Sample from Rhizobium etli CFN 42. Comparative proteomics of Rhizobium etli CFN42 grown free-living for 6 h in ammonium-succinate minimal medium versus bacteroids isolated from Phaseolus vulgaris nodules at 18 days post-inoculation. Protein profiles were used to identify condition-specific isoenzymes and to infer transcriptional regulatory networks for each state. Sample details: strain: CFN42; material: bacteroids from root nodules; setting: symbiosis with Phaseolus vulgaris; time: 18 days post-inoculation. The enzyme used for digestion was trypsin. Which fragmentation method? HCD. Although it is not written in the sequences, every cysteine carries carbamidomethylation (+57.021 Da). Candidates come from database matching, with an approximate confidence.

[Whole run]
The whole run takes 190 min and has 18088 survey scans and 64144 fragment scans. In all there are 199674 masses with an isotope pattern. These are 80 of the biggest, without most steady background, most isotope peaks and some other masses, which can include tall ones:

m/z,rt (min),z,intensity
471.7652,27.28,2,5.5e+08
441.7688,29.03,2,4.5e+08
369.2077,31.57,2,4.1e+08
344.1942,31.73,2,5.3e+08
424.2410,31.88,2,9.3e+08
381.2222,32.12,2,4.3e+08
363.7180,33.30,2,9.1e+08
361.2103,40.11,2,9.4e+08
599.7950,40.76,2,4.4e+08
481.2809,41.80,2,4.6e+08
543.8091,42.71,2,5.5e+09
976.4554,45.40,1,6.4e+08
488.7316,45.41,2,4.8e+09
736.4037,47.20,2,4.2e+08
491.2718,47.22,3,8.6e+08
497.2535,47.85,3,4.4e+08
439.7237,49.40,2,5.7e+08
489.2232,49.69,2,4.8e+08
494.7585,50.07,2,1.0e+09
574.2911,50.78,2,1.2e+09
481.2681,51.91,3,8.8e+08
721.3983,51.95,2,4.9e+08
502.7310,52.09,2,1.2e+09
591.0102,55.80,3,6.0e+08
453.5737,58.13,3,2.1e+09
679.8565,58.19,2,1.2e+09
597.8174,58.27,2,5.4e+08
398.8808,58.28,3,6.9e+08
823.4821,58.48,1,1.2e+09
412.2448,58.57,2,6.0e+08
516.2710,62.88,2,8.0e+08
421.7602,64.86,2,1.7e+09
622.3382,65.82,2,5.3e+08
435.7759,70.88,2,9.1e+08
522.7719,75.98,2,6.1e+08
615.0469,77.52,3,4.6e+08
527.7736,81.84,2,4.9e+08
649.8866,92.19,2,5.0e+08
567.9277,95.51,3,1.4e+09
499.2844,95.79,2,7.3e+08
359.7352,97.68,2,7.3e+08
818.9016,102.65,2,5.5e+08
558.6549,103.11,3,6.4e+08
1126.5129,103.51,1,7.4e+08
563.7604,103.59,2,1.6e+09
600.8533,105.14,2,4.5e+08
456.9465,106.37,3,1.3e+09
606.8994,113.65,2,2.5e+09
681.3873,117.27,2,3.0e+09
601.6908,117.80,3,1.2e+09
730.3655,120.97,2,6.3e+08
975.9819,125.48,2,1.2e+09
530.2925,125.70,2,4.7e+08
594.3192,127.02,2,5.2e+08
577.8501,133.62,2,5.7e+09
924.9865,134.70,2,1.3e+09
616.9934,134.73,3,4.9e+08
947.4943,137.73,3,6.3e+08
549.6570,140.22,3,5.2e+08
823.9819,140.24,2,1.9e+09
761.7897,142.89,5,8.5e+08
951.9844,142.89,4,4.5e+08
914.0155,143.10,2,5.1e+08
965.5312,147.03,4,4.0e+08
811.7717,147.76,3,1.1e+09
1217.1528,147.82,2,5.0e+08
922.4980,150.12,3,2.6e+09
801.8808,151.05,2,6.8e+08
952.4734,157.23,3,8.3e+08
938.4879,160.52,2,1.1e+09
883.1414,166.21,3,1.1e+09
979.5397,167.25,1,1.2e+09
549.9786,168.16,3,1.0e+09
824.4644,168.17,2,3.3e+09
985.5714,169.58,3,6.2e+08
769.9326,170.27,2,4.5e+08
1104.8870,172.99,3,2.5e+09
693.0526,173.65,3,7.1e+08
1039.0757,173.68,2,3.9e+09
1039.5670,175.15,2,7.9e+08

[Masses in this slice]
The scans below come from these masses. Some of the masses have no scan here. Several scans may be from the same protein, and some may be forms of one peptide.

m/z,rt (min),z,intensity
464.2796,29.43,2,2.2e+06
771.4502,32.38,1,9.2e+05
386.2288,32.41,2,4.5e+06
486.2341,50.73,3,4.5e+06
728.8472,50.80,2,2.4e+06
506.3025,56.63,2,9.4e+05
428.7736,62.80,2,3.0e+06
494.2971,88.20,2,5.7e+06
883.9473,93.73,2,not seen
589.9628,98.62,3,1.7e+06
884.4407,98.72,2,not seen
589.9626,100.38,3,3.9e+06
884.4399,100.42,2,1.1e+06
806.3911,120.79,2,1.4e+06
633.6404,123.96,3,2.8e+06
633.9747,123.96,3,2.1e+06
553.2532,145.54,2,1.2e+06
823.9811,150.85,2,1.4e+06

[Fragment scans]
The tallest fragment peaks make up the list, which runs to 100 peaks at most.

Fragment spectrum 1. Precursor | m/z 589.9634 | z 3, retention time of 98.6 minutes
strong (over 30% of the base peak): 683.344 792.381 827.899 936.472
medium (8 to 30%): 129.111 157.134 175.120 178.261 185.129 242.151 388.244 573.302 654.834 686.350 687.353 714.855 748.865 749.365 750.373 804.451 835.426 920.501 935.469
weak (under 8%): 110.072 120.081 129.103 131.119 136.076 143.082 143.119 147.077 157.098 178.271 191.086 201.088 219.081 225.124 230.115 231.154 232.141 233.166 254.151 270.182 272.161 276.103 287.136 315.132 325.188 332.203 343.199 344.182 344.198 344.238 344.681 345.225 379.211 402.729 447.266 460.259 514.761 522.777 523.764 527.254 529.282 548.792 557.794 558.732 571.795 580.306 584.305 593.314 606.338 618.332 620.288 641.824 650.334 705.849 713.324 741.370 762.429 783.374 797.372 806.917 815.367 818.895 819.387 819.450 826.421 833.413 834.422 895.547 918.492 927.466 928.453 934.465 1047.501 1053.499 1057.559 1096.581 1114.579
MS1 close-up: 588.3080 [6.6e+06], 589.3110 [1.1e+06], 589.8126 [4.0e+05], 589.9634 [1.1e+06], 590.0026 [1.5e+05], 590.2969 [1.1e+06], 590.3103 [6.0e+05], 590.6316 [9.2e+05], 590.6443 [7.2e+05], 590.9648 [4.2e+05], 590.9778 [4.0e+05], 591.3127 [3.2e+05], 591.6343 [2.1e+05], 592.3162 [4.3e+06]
Fragment matches:
y1 +R: 175.120
y3 +GR: 388.244
y9(2+): 522.777
y10(2+) +T: 573.302
y11(2+) +Y: 654.834
y12(2+) +G: 683.344
y13(2+) +M: 748.865
y14(2+) +S: 792.381
y15(2+) +A: 827.899
b2 +LA: 185.129
b3 +S: 272.161
y7-NH3: 815.367
y8-H2O: 927.466
y8-NH3: 928.453
y14-H2O(2+): 783.374
y15-H2O(2+): 818.895
y15-NH3(2+): 819.387
b3-H2O: 254.151
a2: 157.134
SM-CO internal: 191.086
EA internal: 201.088
SM internal: 219.081
SMG internal: 276.103
Y immonium: 136.076
y13(2+) isotope: 749.365
Call: LASMGYTVLEAEN[Deamidated]GRR, highly likely, 90%
Protein: Sensor protein FixL (fixL, Q9FDG2)

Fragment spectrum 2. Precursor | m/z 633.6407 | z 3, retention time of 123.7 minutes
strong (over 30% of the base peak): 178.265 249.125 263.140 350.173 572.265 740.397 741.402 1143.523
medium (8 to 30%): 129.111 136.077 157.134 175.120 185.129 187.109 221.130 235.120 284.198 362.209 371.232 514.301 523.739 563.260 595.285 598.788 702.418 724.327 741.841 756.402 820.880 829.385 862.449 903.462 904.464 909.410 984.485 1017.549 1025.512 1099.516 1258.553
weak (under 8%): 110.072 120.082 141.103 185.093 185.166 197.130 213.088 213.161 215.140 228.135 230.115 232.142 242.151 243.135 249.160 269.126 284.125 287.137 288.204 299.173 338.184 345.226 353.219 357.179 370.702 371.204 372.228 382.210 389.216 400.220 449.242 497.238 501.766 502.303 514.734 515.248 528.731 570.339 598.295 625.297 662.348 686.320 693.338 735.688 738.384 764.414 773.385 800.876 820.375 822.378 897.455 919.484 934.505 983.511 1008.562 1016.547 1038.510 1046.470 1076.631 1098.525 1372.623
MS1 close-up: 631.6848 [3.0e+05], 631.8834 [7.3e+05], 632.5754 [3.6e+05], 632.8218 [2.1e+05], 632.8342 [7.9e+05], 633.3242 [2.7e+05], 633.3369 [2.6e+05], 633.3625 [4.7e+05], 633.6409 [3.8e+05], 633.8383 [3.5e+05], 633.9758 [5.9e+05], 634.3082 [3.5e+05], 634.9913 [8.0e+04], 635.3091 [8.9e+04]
Fragment matches:
y1 +R: 175.120
y2 +G: 232.142
y3 +L: 345.226
y5 +WM: 662.348
y6 +C: 822.378
y7 +S: 909.410
y8 +H: 1046.470
y8(2+): 523.739
y9 +P: 1143.523
y9(2+): 572.265
y10 +D: 1258.553
y11(2+) +L: 686.320
y13(2+) +TQ: 800.876
y14(2+) +G: 829.385
b3 +GAI: 242.151
b4 +G: 299.173
b5 +T: 400.220
y8-H2O(2+): 514.734
y9-H2O(2+): 563.260
y12-NH3(2+): 741.841
y14-H2O(2+): 820.375
y14-NH3(2+): 820.880
b5-H2O: 382.210
b8-H2O: 738.384
a5: 372.228
GTQ-H2O internal: 269.126
GTQ internal: 287.137
QLD internal: 357.179
H immonium: 110.072
Call: GAIGTQLDPHSCWMLGR, almost certain, 99%
Protein: Cystathionine gamma-synthase protein (mdeAf, Q2JZS3)

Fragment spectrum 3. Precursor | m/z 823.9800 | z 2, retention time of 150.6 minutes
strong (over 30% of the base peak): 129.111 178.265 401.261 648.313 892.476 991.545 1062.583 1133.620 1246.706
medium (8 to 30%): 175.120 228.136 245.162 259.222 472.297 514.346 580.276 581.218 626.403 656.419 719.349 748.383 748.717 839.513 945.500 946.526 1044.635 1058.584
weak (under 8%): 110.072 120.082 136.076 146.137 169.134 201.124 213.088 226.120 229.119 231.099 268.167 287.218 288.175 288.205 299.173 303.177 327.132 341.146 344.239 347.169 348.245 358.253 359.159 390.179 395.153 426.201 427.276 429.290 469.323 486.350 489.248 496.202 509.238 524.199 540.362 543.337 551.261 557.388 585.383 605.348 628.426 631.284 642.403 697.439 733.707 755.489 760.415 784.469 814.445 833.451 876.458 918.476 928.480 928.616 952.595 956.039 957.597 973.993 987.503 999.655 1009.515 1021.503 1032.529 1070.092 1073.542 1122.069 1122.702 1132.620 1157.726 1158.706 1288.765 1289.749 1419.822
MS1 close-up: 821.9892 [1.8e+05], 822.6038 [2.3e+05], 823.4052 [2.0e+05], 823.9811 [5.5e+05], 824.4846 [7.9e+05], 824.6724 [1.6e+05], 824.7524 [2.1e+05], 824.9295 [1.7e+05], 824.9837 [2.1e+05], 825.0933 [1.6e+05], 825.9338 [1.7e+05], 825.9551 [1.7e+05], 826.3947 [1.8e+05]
Fragment matches: nothing assigned
Call: unknown

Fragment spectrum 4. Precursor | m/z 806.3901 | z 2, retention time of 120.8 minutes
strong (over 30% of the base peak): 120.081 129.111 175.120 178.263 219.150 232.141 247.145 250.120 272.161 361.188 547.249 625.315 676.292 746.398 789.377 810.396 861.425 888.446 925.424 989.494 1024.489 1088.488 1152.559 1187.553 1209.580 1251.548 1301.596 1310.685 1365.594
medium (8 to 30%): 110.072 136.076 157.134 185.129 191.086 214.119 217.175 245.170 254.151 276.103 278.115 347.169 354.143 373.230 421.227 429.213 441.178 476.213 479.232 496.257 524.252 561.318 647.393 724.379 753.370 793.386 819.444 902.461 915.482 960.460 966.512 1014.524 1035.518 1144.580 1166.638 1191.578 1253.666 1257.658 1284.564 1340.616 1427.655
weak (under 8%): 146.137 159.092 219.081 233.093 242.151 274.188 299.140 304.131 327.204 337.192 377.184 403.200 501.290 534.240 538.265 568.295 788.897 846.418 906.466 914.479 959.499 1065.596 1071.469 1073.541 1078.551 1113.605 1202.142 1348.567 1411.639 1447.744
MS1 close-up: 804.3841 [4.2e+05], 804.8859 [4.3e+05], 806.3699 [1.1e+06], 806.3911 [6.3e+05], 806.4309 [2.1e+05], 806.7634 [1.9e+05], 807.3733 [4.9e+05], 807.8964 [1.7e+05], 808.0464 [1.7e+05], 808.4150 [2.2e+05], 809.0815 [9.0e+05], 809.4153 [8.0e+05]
Relative to scan 1, the neutral mass is about 156.10 Da lighter. The peaks in common include scan 1's b2, b3 and y1. Moved by the same mass: scan 1's y3 to 232.141 (y2 here).
Fragment matches:
y1 +R: 175.120
y2 +G: 232.141
y3 +N[Deamidated]: 347.169
y4 +E: 476.213
y5 +A: 547.249
y6 +E: 676.292
y7 +L: 789.377
y8 +V: 888.446
y9 +T: 989.494
y10 +Y: 1152.559
y11 +G: 1209.580
y12 +M: 1340.616
y13 +S: 1427.655
b2 +LA: 185.129
b3 +S: 272.161
b4 +M: 403.200
y11-H2O: 1191.578
b3-H2O: 254.151
a2: 157.134
SMG internal: 276.103
Y immonium: 136.076
Call: LASMGYTVLEAEN[Deamidated]GR, almost certain, 99%
Protein: Sensor protein FixL (fixL, Q9FDG2)

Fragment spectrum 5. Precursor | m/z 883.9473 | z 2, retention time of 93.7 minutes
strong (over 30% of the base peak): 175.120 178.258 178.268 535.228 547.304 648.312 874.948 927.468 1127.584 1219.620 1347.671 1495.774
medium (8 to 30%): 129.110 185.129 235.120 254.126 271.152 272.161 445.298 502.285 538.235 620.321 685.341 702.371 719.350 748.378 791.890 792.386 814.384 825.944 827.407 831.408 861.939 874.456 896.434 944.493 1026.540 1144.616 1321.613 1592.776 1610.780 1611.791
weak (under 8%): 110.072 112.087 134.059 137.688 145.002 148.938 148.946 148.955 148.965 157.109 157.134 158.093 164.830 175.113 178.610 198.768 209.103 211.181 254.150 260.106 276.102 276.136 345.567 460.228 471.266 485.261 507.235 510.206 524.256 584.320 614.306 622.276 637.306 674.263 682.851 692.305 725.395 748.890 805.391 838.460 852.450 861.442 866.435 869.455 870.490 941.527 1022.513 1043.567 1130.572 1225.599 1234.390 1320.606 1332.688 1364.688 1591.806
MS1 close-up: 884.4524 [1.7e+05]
Relative to scan 1, this peptide measures about 0.99 Da lighter. Recurring here: that scan's b2, b3 and y1. Shifted by that mass, divided by the ion's charge: that scan's y12(2+) to 682.851, y13(2+) to 748.378, y14(2+) to 791.890, y15(2+) to 827.407.
Fragment matches:
y1 +R: 175.120
y4 +NGR: 502.285
y6 +AE: 702.371
y7 +E: 831.408
y8 +L: 944.493
y9 +V: 1043.567
y10 +T: 1144.616
y12 +GY: 1364.688
y12(2+): 682.851
y13(2+) +M: 748.378
y14(2+) +S: 791.890
y15(2+) +A: 827.407
b2 +LA: 185.129
b3 +S: 272.161
b5 +MG: 460.228
b15: 1592.776
y1-H2O: 157.109
y1-NH3: 158.093
y4-NH3: 485.261
y5-NH3: 614.306
y6-NH3: 685.341
y7-NH3: 814.384
y8-NH3: 927.468
y9-NH3: 1026.540
y10-NH3: 1127.584
y12-NH3: 1347.671
b3-H2O: 254.150
b8-H2O: 805.391
a2: 157.134
p-H2O(2+): 874.948
SMG internal: 276.102
R-NH3 immonium: 112.087
y14(2+) isotope: 792.386
Call: LASMGYTVLEAENGRR, almost certain, 99%
Protein: Sensor protein FixL (fixL, Q9FDG2)

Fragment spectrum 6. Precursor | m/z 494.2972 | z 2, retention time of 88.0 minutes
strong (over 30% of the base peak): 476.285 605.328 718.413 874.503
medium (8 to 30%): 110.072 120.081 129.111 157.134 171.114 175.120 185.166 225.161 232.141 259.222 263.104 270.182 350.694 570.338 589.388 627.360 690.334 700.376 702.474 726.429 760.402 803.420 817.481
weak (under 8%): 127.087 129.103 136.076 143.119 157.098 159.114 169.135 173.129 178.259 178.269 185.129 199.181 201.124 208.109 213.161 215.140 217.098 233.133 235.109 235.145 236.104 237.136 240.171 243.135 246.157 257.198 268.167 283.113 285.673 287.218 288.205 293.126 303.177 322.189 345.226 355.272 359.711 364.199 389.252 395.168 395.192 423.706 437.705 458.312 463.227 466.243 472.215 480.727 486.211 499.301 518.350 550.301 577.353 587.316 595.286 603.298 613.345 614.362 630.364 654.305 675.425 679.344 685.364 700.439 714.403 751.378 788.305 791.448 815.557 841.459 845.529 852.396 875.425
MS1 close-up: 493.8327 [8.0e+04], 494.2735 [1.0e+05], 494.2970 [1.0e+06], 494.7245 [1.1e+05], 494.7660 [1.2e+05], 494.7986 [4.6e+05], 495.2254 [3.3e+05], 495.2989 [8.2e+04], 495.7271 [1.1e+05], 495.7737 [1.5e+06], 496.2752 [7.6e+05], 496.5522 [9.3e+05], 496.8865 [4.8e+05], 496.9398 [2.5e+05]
Fragment matches:
y1 +R: 175.120
y2 +I: 288.205
y3 +T: 389.252
y4 +S: 476.285
y5 +E: 605.328
y6 +L: 718.413
y6(2+): 359.711
y7 +V: 817.481
y8 +G: 874.503
b2 +IG: 171.114
b3 +V: 270.182
y5-H2O: 587.316
a2: 143.119
GV-CO internal: 129.103
GV internal: 157.098
VL-CO internal: 185.166
VL internal: 213.161
TI internal: 215.140
LE internal: 243.135
Call: IGVLESTIR, almost certain, 99%
Protein: Cystathionine gamma-synthase protein (mdeAf, Q2JZS3)

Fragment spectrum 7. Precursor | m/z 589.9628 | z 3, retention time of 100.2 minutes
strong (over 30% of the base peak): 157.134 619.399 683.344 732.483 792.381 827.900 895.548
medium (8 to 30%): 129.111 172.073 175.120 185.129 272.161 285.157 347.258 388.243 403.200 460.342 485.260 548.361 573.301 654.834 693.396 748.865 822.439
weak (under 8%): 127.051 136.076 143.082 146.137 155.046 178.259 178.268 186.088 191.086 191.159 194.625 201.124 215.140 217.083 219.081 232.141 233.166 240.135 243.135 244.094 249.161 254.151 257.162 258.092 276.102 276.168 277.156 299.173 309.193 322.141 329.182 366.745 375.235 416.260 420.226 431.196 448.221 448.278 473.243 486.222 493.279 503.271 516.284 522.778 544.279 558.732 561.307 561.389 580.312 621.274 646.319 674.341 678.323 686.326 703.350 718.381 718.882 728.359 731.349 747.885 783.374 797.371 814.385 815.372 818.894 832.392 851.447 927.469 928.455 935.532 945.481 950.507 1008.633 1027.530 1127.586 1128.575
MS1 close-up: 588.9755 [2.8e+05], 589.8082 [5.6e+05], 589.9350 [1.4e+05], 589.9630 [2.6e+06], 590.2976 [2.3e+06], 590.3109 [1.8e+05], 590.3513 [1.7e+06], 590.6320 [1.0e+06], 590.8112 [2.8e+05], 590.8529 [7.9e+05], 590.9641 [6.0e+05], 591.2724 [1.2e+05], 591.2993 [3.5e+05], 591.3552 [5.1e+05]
The same precursor as scan 1, but 2 min later. The peaks in common include scan 1's y3, y9(2+), y10(2+), y11(2+), y12(2+), y13(2+), y14(2+) and y15(2+).
Fragment matches:
y1 +R: 175.120
y3 +GR: 388.243
y3(2+): 194.625
y4 +N[Deamidated]: 503.271
y6 +AE: 703.350
y7 +E: 832.392
y8 +L: 945.481
y8(2+): 473.243
y9(2+) +V: 522.778
y10(2+) +T: 573.301
y11(2+) +Y: 654.834
y12(2+) +G: 683.344
y13(2+) +M: 748.865
y14(2+) +S: 792.381
y15(2+) +A: 827.900
b2 +LA: 185.129
b3 +S: 272.161
b4 +M: 403.200
y4-H2O: 485.260
y6-NH3: 686.326
y7-H2O: 814.385
y7-NH3: 815.372
y8-H2O: 927.469
y8-NH3: 928.455
y9-NH3: 1027.530
y10-H2O: 1127.586
y10-NH3: 1128.575
y11-NH3(2+): 646.319
y12-H2O(2+): 674.341
y14-H2O(2+): 783.374
y15-H2O(2+): 818.894
b3-H2O: 254.151
a2: 157.134
SM-CO internal: 191.086
TV internal: 201.124
LE-CO internal: 215.140
SM internal: 219.081
LE internal: 243.135
SMG-H2O internal: 258.092
SMG internal: 276.102
GYT internal: 322.141
Y immonium: 136.076
Call: LASMGYTVLEAEN[Deamidated]GRR, almost certain, 99%
Protein: Sensor protein FixL (fixL, Q9FDG2)

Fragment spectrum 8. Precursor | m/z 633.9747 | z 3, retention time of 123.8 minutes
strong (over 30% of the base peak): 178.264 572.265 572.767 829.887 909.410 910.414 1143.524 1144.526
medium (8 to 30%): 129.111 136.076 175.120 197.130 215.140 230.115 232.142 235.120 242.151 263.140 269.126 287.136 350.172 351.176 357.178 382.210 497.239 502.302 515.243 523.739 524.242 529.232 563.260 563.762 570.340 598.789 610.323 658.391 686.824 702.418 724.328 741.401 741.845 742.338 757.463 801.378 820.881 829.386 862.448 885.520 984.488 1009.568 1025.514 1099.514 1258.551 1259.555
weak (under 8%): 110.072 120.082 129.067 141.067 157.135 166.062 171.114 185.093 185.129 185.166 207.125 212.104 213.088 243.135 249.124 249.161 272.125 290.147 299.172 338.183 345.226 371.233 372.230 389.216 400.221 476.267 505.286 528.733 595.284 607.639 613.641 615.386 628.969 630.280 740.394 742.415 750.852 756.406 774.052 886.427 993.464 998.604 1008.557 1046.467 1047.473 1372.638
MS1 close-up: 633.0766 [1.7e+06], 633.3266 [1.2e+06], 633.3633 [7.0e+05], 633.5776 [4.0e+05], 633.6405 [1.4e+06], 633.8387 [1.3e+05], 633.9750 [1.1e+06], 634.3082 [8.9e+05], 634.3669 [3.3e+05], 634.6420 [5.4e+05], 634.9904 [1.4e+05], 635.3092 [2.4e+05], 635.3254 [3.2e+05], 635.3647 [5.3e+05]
Fragment matches:
y1 +R: 175.120
y2 +G: 232.142
y3 +L: 345.226
y4 +M: 476.267
y7 +SCW: 909.410
y8 +H: 1046.467
y8(2+): 523.739
y9 +P: 1143.524
y9(2+): 572.265
y10 +D: 1258.551
y14(2+): 829.386
b2 +GA: 129.067
b3 +I: 242.151
b4 +G: 299.172
b5 +T: 400.221
y9-H2O(2+): 563.260
y12-NH3(2+): 741.845
b5-H2O: 382.210
GTQ-H2O internal: 269.126
GTQ internal: 287.136
QLD internal: 357.178
H immonium: 110.072
y8(2+) isotope: 524.242
y9-H2O(2+) isotope: 563.762
y9(2+) isotope: 572.767
y14(2+) isotope: 829.887
y7 isotope: 910.414
y8 isotope: 1047.473
y9 isotope: 1144.526
y10 isotope: 1259.555
Call: GAIGTQLDPHSCWMLGR with an M+1 precursor, almost certain, 99%
Protein: Cystathionine gamma-synthase protein (mdeAf, Q2JZS3)

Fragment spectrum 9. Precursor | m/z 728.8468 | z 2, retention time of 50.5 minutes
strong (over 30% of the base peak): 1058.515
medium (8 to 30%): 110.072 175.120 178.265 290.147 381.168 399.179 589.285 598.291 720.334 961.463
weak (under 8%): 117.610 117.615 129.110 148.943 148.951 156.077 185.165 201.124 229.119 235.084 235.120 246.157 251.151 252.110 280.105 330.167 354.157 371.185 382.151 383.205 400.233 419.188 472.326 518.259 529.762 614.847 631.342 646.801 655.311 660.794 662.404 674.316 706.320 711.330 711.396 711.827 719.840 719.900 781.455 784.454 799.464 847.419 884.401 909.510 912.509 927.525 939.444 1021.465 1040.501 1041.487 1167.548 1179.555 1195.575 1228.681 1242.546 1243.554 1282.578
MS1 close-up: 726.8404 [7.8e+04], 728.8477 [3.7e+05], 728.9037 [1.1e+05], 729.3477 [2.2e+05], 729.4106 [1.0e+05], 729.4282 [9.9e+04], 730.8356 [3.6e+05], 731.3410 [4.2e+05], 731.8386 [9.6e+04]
Fragment matches:
y1 +R: 175.120
y2 +D: 290.147
y3 +E: 419.188
y4 +V: 518.259
y5 +I: 631.342
y7 +SE: 847.419
y8 +N: 961.463
y9 +P: 1058.515
y9(2+): 529.762
y10 +H: 1195.575
y10(2+): 598.291
y11(2+) +N: 655.311
b3 +FNH: 399.179
b8: 939.444
b10 +VE: 1167.548
b11 +D: 1282.578
y9-H2O: 1040.501
y9-NH3: 1041.487
y10-H2O(2+): 589.285
y11-NH3(2+): 646.801
b3-H2O: 381.168
b3-NH3: 382.151
a3: 371.185
p-H2O(2+): 719.840
p-NH3(2+): 720.334
VE-CO internal: 201.124
VE internal: 229.119
HP internal: 235.120
NH internal: 252.110
SEI internal: 330.167
H immonium: 110.072
Call: FNHPNSEIVEDR, almost certain, 99%
Protein: Cystathionine gamma-synthase protein (mdeAf, Q2JZS3)

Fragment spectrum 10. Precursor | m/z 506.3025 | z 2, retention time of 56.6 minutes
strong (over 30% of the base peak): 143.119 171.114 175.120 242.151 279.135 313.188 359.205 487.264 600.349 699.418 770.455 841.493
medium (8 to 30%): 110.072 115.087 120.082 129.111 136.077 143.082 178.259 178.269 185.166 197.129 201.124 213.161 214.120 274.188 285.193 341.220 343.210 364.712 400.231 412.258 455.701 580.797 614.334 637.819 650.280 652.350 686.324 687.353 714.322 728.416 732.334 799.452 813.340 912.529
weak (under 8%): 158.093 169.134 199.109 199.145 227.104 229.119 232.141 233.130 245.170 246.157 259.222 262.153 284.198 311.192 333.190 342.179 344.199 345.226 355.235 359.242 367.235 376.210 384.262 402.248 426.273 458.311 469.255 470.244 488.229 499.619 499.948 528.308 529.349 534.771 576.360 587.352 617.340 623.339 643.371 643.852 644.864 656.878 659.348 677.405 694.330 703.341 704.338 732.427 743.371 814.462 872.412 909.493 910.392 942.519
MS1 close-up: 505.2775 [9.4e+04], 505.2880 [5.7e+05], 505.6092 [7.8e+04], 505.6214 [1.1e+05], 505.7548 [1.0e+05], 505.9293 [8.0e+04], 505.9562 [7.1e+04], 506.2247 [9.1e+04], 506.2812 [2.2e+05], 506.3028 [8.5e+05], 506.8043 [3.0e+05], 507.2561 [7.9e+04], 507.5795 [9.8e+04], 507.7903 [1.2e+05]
Fragment matches:
y1 +R: 175.120
y2 +S: 262.153
y3 +P: 359.205
y4 +Q: 487.264
y5 +L: 600.349
y6 +V: 699.418
y7 +A: 770.455
y8 +A: 841.493
y9 +A: 912.529
b2 +VA: 171.114
b3 +A: 242.151
b4 +A: 313.188
b5 +V: 412.258
y1-NH3: 158.093
y3-NH3: 342.179
y4-H2O: 469.255
a2: 143.119
a4: 285.193
a5: 384.262
AA-CO internal: 115.087
AA internal: 143.082
VL-CO internal: 185.166
VL internal: 213.161
AAA internal: 214.120
AVL internal: 284.198
VLQ internal: 341.220
AAVL internal: 355.235
Call: VAAAVLQPSR, almost certain, 99%
Protein: Probable glycosyltransferase protein (RHE_CH00757, Q2KC65)

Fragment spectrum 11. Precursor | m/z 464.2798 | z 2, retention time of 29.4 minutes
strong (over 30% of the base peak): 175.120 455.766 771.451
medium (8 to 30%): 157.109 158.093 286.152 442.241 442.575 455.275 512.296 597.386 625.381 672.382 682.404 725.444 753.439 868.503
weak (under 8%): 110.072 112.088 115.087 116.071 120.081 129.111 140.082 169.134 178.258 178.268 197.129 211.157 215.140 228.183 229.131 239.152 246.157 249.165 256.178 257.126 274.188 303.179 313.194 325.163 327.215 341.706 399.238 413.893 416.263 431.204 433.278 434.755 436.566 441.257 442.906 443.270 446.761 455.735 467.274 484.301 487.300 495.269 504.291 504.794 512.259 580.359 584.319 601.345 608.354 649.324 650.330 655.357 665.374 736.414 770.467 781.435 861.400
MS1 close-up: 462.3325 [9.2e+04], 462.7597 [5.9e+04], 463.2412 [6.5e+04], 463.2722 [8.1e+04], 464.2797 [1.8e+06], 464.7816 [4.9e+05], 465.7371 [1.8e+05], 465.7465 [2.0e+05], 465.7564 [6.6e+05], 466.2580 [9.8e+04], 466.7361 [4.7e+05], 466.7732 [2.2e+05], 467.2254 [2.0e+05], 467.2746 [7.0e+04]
Fragment matches:
y1 +R: 175.120
y2 +A: 246.157
y3 +G: 303.179
y4 +I: 416.263
y5 +A: 487.300
y6 +N: 601.345
y7 +A: 672.382
y8 +V: 771.451
b2 +RV: 256.178
b3 +A: 327.215
b4 +N: 441.257
b5 +A: 512.296
b6 +I: 625.381
b6(2+): 313.194
b7 +G: 682.404
b7(2+): 341.706
b8 +A: 753.439
y1-H2O: 157.109
y1-NH3: 158.093
y2-NH3: 229.131
y3-NH3: 286.152
y4-NH3: 399.238
y6-NH3: 584.319
y7-NH3: 655.357
b2-NH3: 239.152
b5-NH3: 495.269
b6-NH3: 608.354
b7-NH3: 665.374
b8-NH3: 736.414
a2: 228.183
a5: 484.301
a6: 597.386
a8: 725.444
p-H2O(2+): 455.275
p-NH3(2+): 455.766
ANA internal: 257.126
R-NH3 immonium: 112.088
Call: RVANAIGAR, almost certain, 99%
Protein: Cystathionine gamma-synthase protein (mdeAf, Q2JZS3)

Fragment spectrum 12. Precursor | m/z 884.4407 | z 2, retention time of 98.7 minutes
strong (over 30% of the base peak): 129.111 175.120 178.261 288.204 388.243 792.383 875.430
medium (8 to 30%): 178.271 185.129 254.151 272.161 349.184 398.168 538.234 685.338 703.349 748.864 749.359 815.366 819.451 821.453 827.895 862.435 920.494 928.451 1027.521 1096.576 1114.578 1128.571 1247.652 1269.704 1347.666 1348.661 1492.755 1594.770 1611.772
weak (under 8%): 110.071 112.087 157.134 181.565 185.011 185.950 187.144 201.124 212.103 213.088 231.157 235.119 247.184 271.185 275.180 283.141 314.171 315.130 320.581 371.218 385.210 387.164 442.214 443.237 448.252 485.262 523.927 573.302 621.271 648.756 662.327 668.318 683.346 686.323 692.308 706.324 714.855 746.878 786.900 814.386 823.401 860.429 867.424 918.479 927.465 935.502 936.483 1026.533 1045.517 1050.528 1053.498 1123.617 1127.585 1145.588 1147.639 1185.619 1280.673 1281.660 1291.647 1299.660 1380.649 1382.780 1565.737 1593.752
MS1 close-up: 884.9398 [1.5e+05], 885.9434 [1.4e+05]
Same neutral mass as scan 7, at another charge. The peaks in common include that scan's y1, y3, y6, y10(2+), y12(2+), y13(2+), y14(2+) and y15(2+).
Fragment matches:
y1 +R: 175.120
y3 +GR: 388.243
y6 +AEN[Deamidated]: 703.349
y10: 1145.588
y10(2+): 573.302
y12(2+) +GY: 683.346
y13(2+) +M: 748.864
y14(2+) +S: 792.383
y15(2+) +A: 827.895
b2 +LA: 185.129
b3 +S: 272.161
b8: 823.401
b9 +L: 936.483
b13: 1380.649
b15 +GR: 1593.752
y3-NH3: 371.218
y4-H2O: 485.262
y6-H2O: 685.338
y6-NH3: 686.323
y7-H2O: 814.386
y7-NH3: 815.366
y8-H2O: 927.465
y8-NH3: 928.451
y9-H2O: 1026.533
y9-NH3: 1027.521
y10-H2O: 1127.585
y10-NH3: 1128.571
y11-NH3: 1291.647
y12-H2O: 1347.666
y12-NH3: 1348.661
y14-H2O: 1565.737
b3-H2O: 254.151
b5-H2O: 442.214
b7-H2O: 706.324
b9-H2O: 918.479
a2: 157.134
p-H2O(2+): 875.430
TV internal: 201.124
LEA internal: 314.171
R-NH3 immonium: 112.087
y13(2+) isotope: 749.359
Call: LASMGYTVLEAEN[Deamidated]GRR, almost certain, 98%
Protein: Sensor protein FixL (fixL, Q9FDG2)

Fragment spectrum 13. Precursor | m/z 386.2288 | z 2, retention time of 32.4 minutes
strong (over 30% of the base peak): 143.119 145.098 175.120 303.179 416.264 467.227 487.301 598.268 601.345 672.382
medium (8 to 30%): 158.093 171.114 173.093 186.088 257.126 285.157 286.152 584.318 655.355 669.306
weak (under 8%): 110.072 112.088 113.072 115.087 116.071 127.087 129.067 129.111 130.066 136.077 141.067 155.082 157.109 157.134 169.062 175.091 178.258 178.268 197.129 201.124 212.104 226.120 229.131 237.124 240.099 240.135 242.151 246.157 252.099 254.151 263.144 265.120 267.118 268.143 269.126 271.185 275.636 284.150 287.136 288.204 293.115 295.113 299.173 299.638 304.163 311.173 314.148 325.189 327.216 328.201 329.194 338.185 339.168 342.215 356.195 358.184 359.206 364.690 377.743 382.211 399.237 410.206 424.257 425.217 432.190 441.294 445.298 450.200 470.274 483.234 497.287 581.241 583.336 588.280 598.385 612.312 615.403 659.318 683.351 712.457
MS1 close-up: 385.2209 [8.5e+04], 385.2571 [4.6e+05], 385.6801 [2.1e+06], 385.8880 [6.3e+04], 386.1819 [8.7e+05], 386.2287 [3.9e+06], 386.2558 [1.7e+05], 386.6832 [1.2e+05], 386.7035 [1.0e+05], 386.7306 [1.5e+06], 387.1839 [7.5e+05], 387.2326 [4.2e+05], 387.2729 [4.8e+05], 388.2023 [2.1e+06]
Against scan 11, this peptide measures about 156.10 Da lighter. Recurring here: that scan's y1, y2, y3, y4, y5, y6 and y7. Shifted by that mass: that scan's b3 to 171.114 (b2 here), b4 to 285.157 (b3 here), b5 to 356.195 (b4 here).
Fragment matches:
y1 +R: 175.120
y2 +A: 246.157
y3 +G: 303.179
y4 +I: 416.264
y5 +A: 487.301
y6 +N: 601.345
y7 +A: 672.382
b2 +VA: 171.114
b3 +N: 285.157
b4 +A: 356.195
y1-H2O: 157.109
y1-NH3: 158.093
y2-NH3: 229.131
y3-NH3: 286.152
y4-NH3: 399.237
y5-NH3: 470.274
y6-NH3: 584.318
y7-NH3: 655.355
b4-H2O: 338.185
b4-NH3: 339.168
a2: 143.119
a4: 328.201
GA internal: 129.067
AN internal: 186.088
AIG internal: 242.151
ANA internal: 257.126
NAI internal: 299.173
R-NH3 immonium: 112.088
Call: VANAIGAR, almost certain, 99%
Protein: Cystathionine gamma-synthase protein (mdeAf, Q2JZS3)

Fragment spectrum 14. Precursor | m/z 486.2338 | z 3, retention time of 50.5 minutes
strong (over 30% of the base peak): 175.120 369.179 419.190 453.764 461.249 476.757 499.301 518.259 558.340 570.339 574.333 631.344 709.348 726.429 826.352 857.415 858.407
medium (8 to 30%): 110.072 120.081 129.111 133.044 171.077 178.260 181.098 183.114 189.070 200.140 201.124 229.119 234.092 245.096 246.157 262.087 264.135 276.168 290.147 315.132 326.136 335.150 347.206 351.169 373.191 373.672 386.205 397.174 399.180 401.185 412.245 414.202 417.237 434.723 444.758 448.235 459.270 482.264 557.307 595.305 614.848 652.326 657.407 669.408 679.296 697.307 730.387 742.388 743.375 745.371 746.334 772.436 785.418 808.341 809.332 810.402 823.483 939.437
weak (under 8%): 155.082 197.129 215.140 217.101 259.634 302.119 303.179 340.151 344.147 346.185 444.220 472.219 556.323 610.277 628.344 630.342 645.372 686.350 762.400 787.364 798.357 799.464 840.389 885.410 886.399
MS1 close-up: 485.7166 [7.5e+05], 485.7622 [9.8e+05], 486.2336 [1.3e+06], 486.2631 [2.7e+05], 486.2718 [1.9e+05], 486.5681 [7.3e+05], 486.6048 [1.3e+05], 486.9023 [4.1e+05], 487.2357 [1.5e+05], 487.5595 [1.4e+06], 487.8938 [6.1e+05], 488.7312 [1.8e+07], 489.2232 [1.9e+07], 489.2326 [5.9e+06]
The same neutral mass as scan 9, in a different charge state and at about the same time. The peaks in common include that scan's b3, b8, y1, y2, y3, y4 and y5.
Fragment matches:
y1 +R: 175.120
y2 +D: 290.147
y3 +E: 419.190
y4 +V: 518.259
y4(2+): 259.634
y5 +I: 631.344
b3 +FNH: 399.180
b5 +PN: 610.277
b6 +S: 697.307
b7 +E: 826.352
b8 +I: 939.437
b2-NH3: 245.096
b6-H2O: 679.296
b6-H2O(2+): 340.151
b7-H2O: 808.341
b7-NH3: 809.332
a7: 798.357
VED-H2O internal: 326.136
VED internal: 344.147
H immonium: 110.072
F immonium: 120.081
Call: FNHPNSEIVEDR, almost certain, 99%
Protein: Cystathionine gamma-synthase protein (mdeAf, Q2JZS3)
Probably co-isolated: AGADVVINGR (2+, m/z 486.27): b4 315.132, y3 346.185, b5 414.202, y4 459.270, y5 558.340, y6 657.407, y7 772.436

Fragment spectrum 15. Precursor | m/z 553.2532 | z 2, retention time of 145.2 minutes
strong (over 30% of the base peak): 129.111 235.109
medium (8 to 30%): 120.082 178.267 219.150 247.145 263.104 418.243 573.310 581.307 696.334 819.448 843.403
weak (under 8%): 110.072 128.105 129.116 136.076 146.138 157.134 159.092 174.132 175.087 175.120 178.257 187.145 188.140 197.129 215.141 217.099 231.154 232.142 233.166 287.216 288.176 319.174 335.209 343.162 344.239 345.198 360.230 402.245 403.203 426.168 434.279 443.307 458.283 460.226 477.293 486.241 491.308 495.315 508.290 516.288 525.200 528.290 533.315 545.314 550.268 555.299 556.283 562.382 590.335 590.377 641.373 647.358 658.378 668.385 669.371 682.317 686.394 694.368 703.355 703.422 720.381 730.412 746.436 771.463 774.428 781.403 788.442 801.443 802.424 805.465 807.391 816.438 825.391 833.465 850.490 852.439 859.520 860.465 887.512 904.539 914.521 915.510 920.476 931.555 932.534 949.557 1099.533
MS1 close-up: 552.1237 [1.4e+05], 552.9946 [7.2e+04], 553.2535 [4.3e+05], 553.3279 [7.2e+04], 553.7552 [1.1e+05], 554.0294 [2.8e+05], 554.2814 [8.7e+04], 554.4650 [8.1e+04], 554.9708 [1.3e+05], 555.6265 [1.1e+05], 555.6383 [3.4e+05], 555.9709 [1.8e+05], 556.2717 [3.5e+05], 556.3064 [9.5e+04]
Fragment matches:
y1 +R: 175.120
y2 +G: 232.142
y3 +S: 319.174
y4 +V: 418.243
y5 +Y: 581.307
y6 +D: 696.334
y7 +F: 843.403
b2 +DF: 263.104
b4 +FD: 525.200
y7-H2O: 825.391
a2: 235.109
FDY internal: 426.168
F immonium: 120.082
R immonium: 129.116
Y immonium: 136.076
Call: DFFDYVSGR, almost certain, 99%
Protein: Cystathionine gamma-synthase protein (mdeAf, Q2JZS3)

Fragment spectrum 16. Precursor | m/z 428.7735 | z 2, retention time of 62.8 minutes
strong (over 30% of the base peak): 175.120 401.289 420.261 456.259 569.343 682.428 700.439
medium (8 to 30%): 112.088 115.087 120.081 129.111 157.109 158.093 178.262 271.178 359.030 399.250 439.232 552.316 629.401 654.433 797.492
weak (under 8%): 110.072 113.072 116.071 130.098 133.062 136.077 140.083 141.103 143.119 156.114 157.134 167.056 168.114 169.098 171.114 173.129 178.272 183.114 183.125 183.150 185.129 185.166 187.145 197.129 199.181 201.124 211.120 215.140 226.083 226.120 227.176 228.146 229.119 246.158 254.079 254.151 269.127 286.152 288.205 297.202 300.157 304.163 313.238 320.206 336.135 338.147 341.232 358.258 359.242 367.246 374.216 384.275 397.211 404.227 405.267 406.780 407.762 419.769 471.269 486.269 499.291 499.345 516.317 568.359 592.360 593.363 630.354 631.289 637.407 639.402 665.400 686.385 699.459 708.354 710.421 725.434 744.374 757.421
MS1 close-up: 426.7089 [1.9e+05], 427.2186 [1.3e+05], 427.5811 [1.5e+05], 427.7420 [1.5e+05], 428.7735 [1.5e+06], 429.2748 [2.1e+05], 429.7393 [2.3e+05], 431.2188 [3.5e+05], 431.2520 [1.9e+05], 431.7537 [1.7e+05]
Fragment matches:
y1 +R: 175.120
y2 +L: 288.205
y3 +L: 401.289
y4 +D: 516.317
y5 +L: 629.401
y6 +A: 700.439
b2 +RA: 228.146
b3 +L: 341.232
b4 +D: 456.259
b5 +L: 569.343
b6 +L: 682.428
y1-H2O: 157.109
y1-NH3: 158.093
y2-NH3: 271.178
y4-NH3: 499.291
b2-NH3: 211.120
b4-NH3: 439.232
b5-NH3: 552.316
b6-NH3: 665.400
a3: 313.238
a6: 654.433
p-H2O(2+): 419.769
p-NH3(2+): 420.261
AL-CO internal: 157.134
AL internal: 185.129
LL-CO internal: 199.181
LD-CO internal: 201.124
LL internal: 227.176
LD internal: 229.119
ALD internal: 300.157
R-NH3 immonium: 112.088
Call: RALDLLR, almost certain, 99%
Protein: Sensor protein FixL (fixL, Q9FDG2)

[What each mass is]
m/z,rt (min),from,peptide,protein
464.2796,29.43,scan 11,RVANAIGAR,mdeAf
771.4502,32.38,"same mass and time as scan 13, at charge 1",VANAIGAR,mdeAf
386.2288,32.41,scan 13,VANAIGAR,mdeAf
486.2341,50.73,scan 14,FNHPNSEIVEDR,mdeAf
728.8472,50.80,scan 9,FNHPNSEIVEDR,mdeAf
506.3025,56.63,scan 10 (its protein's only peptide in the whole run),VAAAVLQPSR,Probable glycosyltransferase protein (Q2KC65) (rests on one peptide)
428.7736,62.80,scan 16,RALDLLR,fixL
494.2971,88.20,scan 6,IGVLESTIR,mdeAf
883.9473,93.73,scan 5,LASMGYTVLEAENGRR,fixL
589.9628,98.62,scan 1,LASMGYTVLEAEN[Deamidated]GRR,fixL
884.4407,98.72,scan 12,LASMGYTVLEAEN[Deamidated]GRR,fixL
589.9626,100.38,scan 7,LASMGYTVLEAEN[Deamidated]GRR,fixL
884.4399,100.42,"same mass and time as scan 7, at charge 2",LASMGYTVLEAEN[Deamidated]GRR,fixL
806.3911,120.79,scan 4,LASMGYTVLEAEN[Deamidated]GR,fixL
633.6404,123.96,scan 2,GAIGTQLDPHSCWMLGR,mdeAf
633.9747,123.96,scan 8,GAIGTQLDPHSCWMLGR with an M+1 precursor,mdeAf
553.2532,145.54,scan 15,DFFDYVSGR,mdeAf
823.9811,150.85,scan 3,not assigned,-

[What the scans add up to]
- Scans 1, 4, 5, 7, 12 and 16: 3 peptides of Sensor protein FixL (fixL, Q9FDG2). These scans cover residues 541-562 of its 641 residues.
- Scans 2, 6, 8, 9, 11, 13, 14 and 15: 6 peptides of Cystathionine gamma-synthase protein (mdeAf, Q2JZS3). These scans cover residues 56-64, 80-91, 198-206, 269-285 and 397-405 of its 427 residues.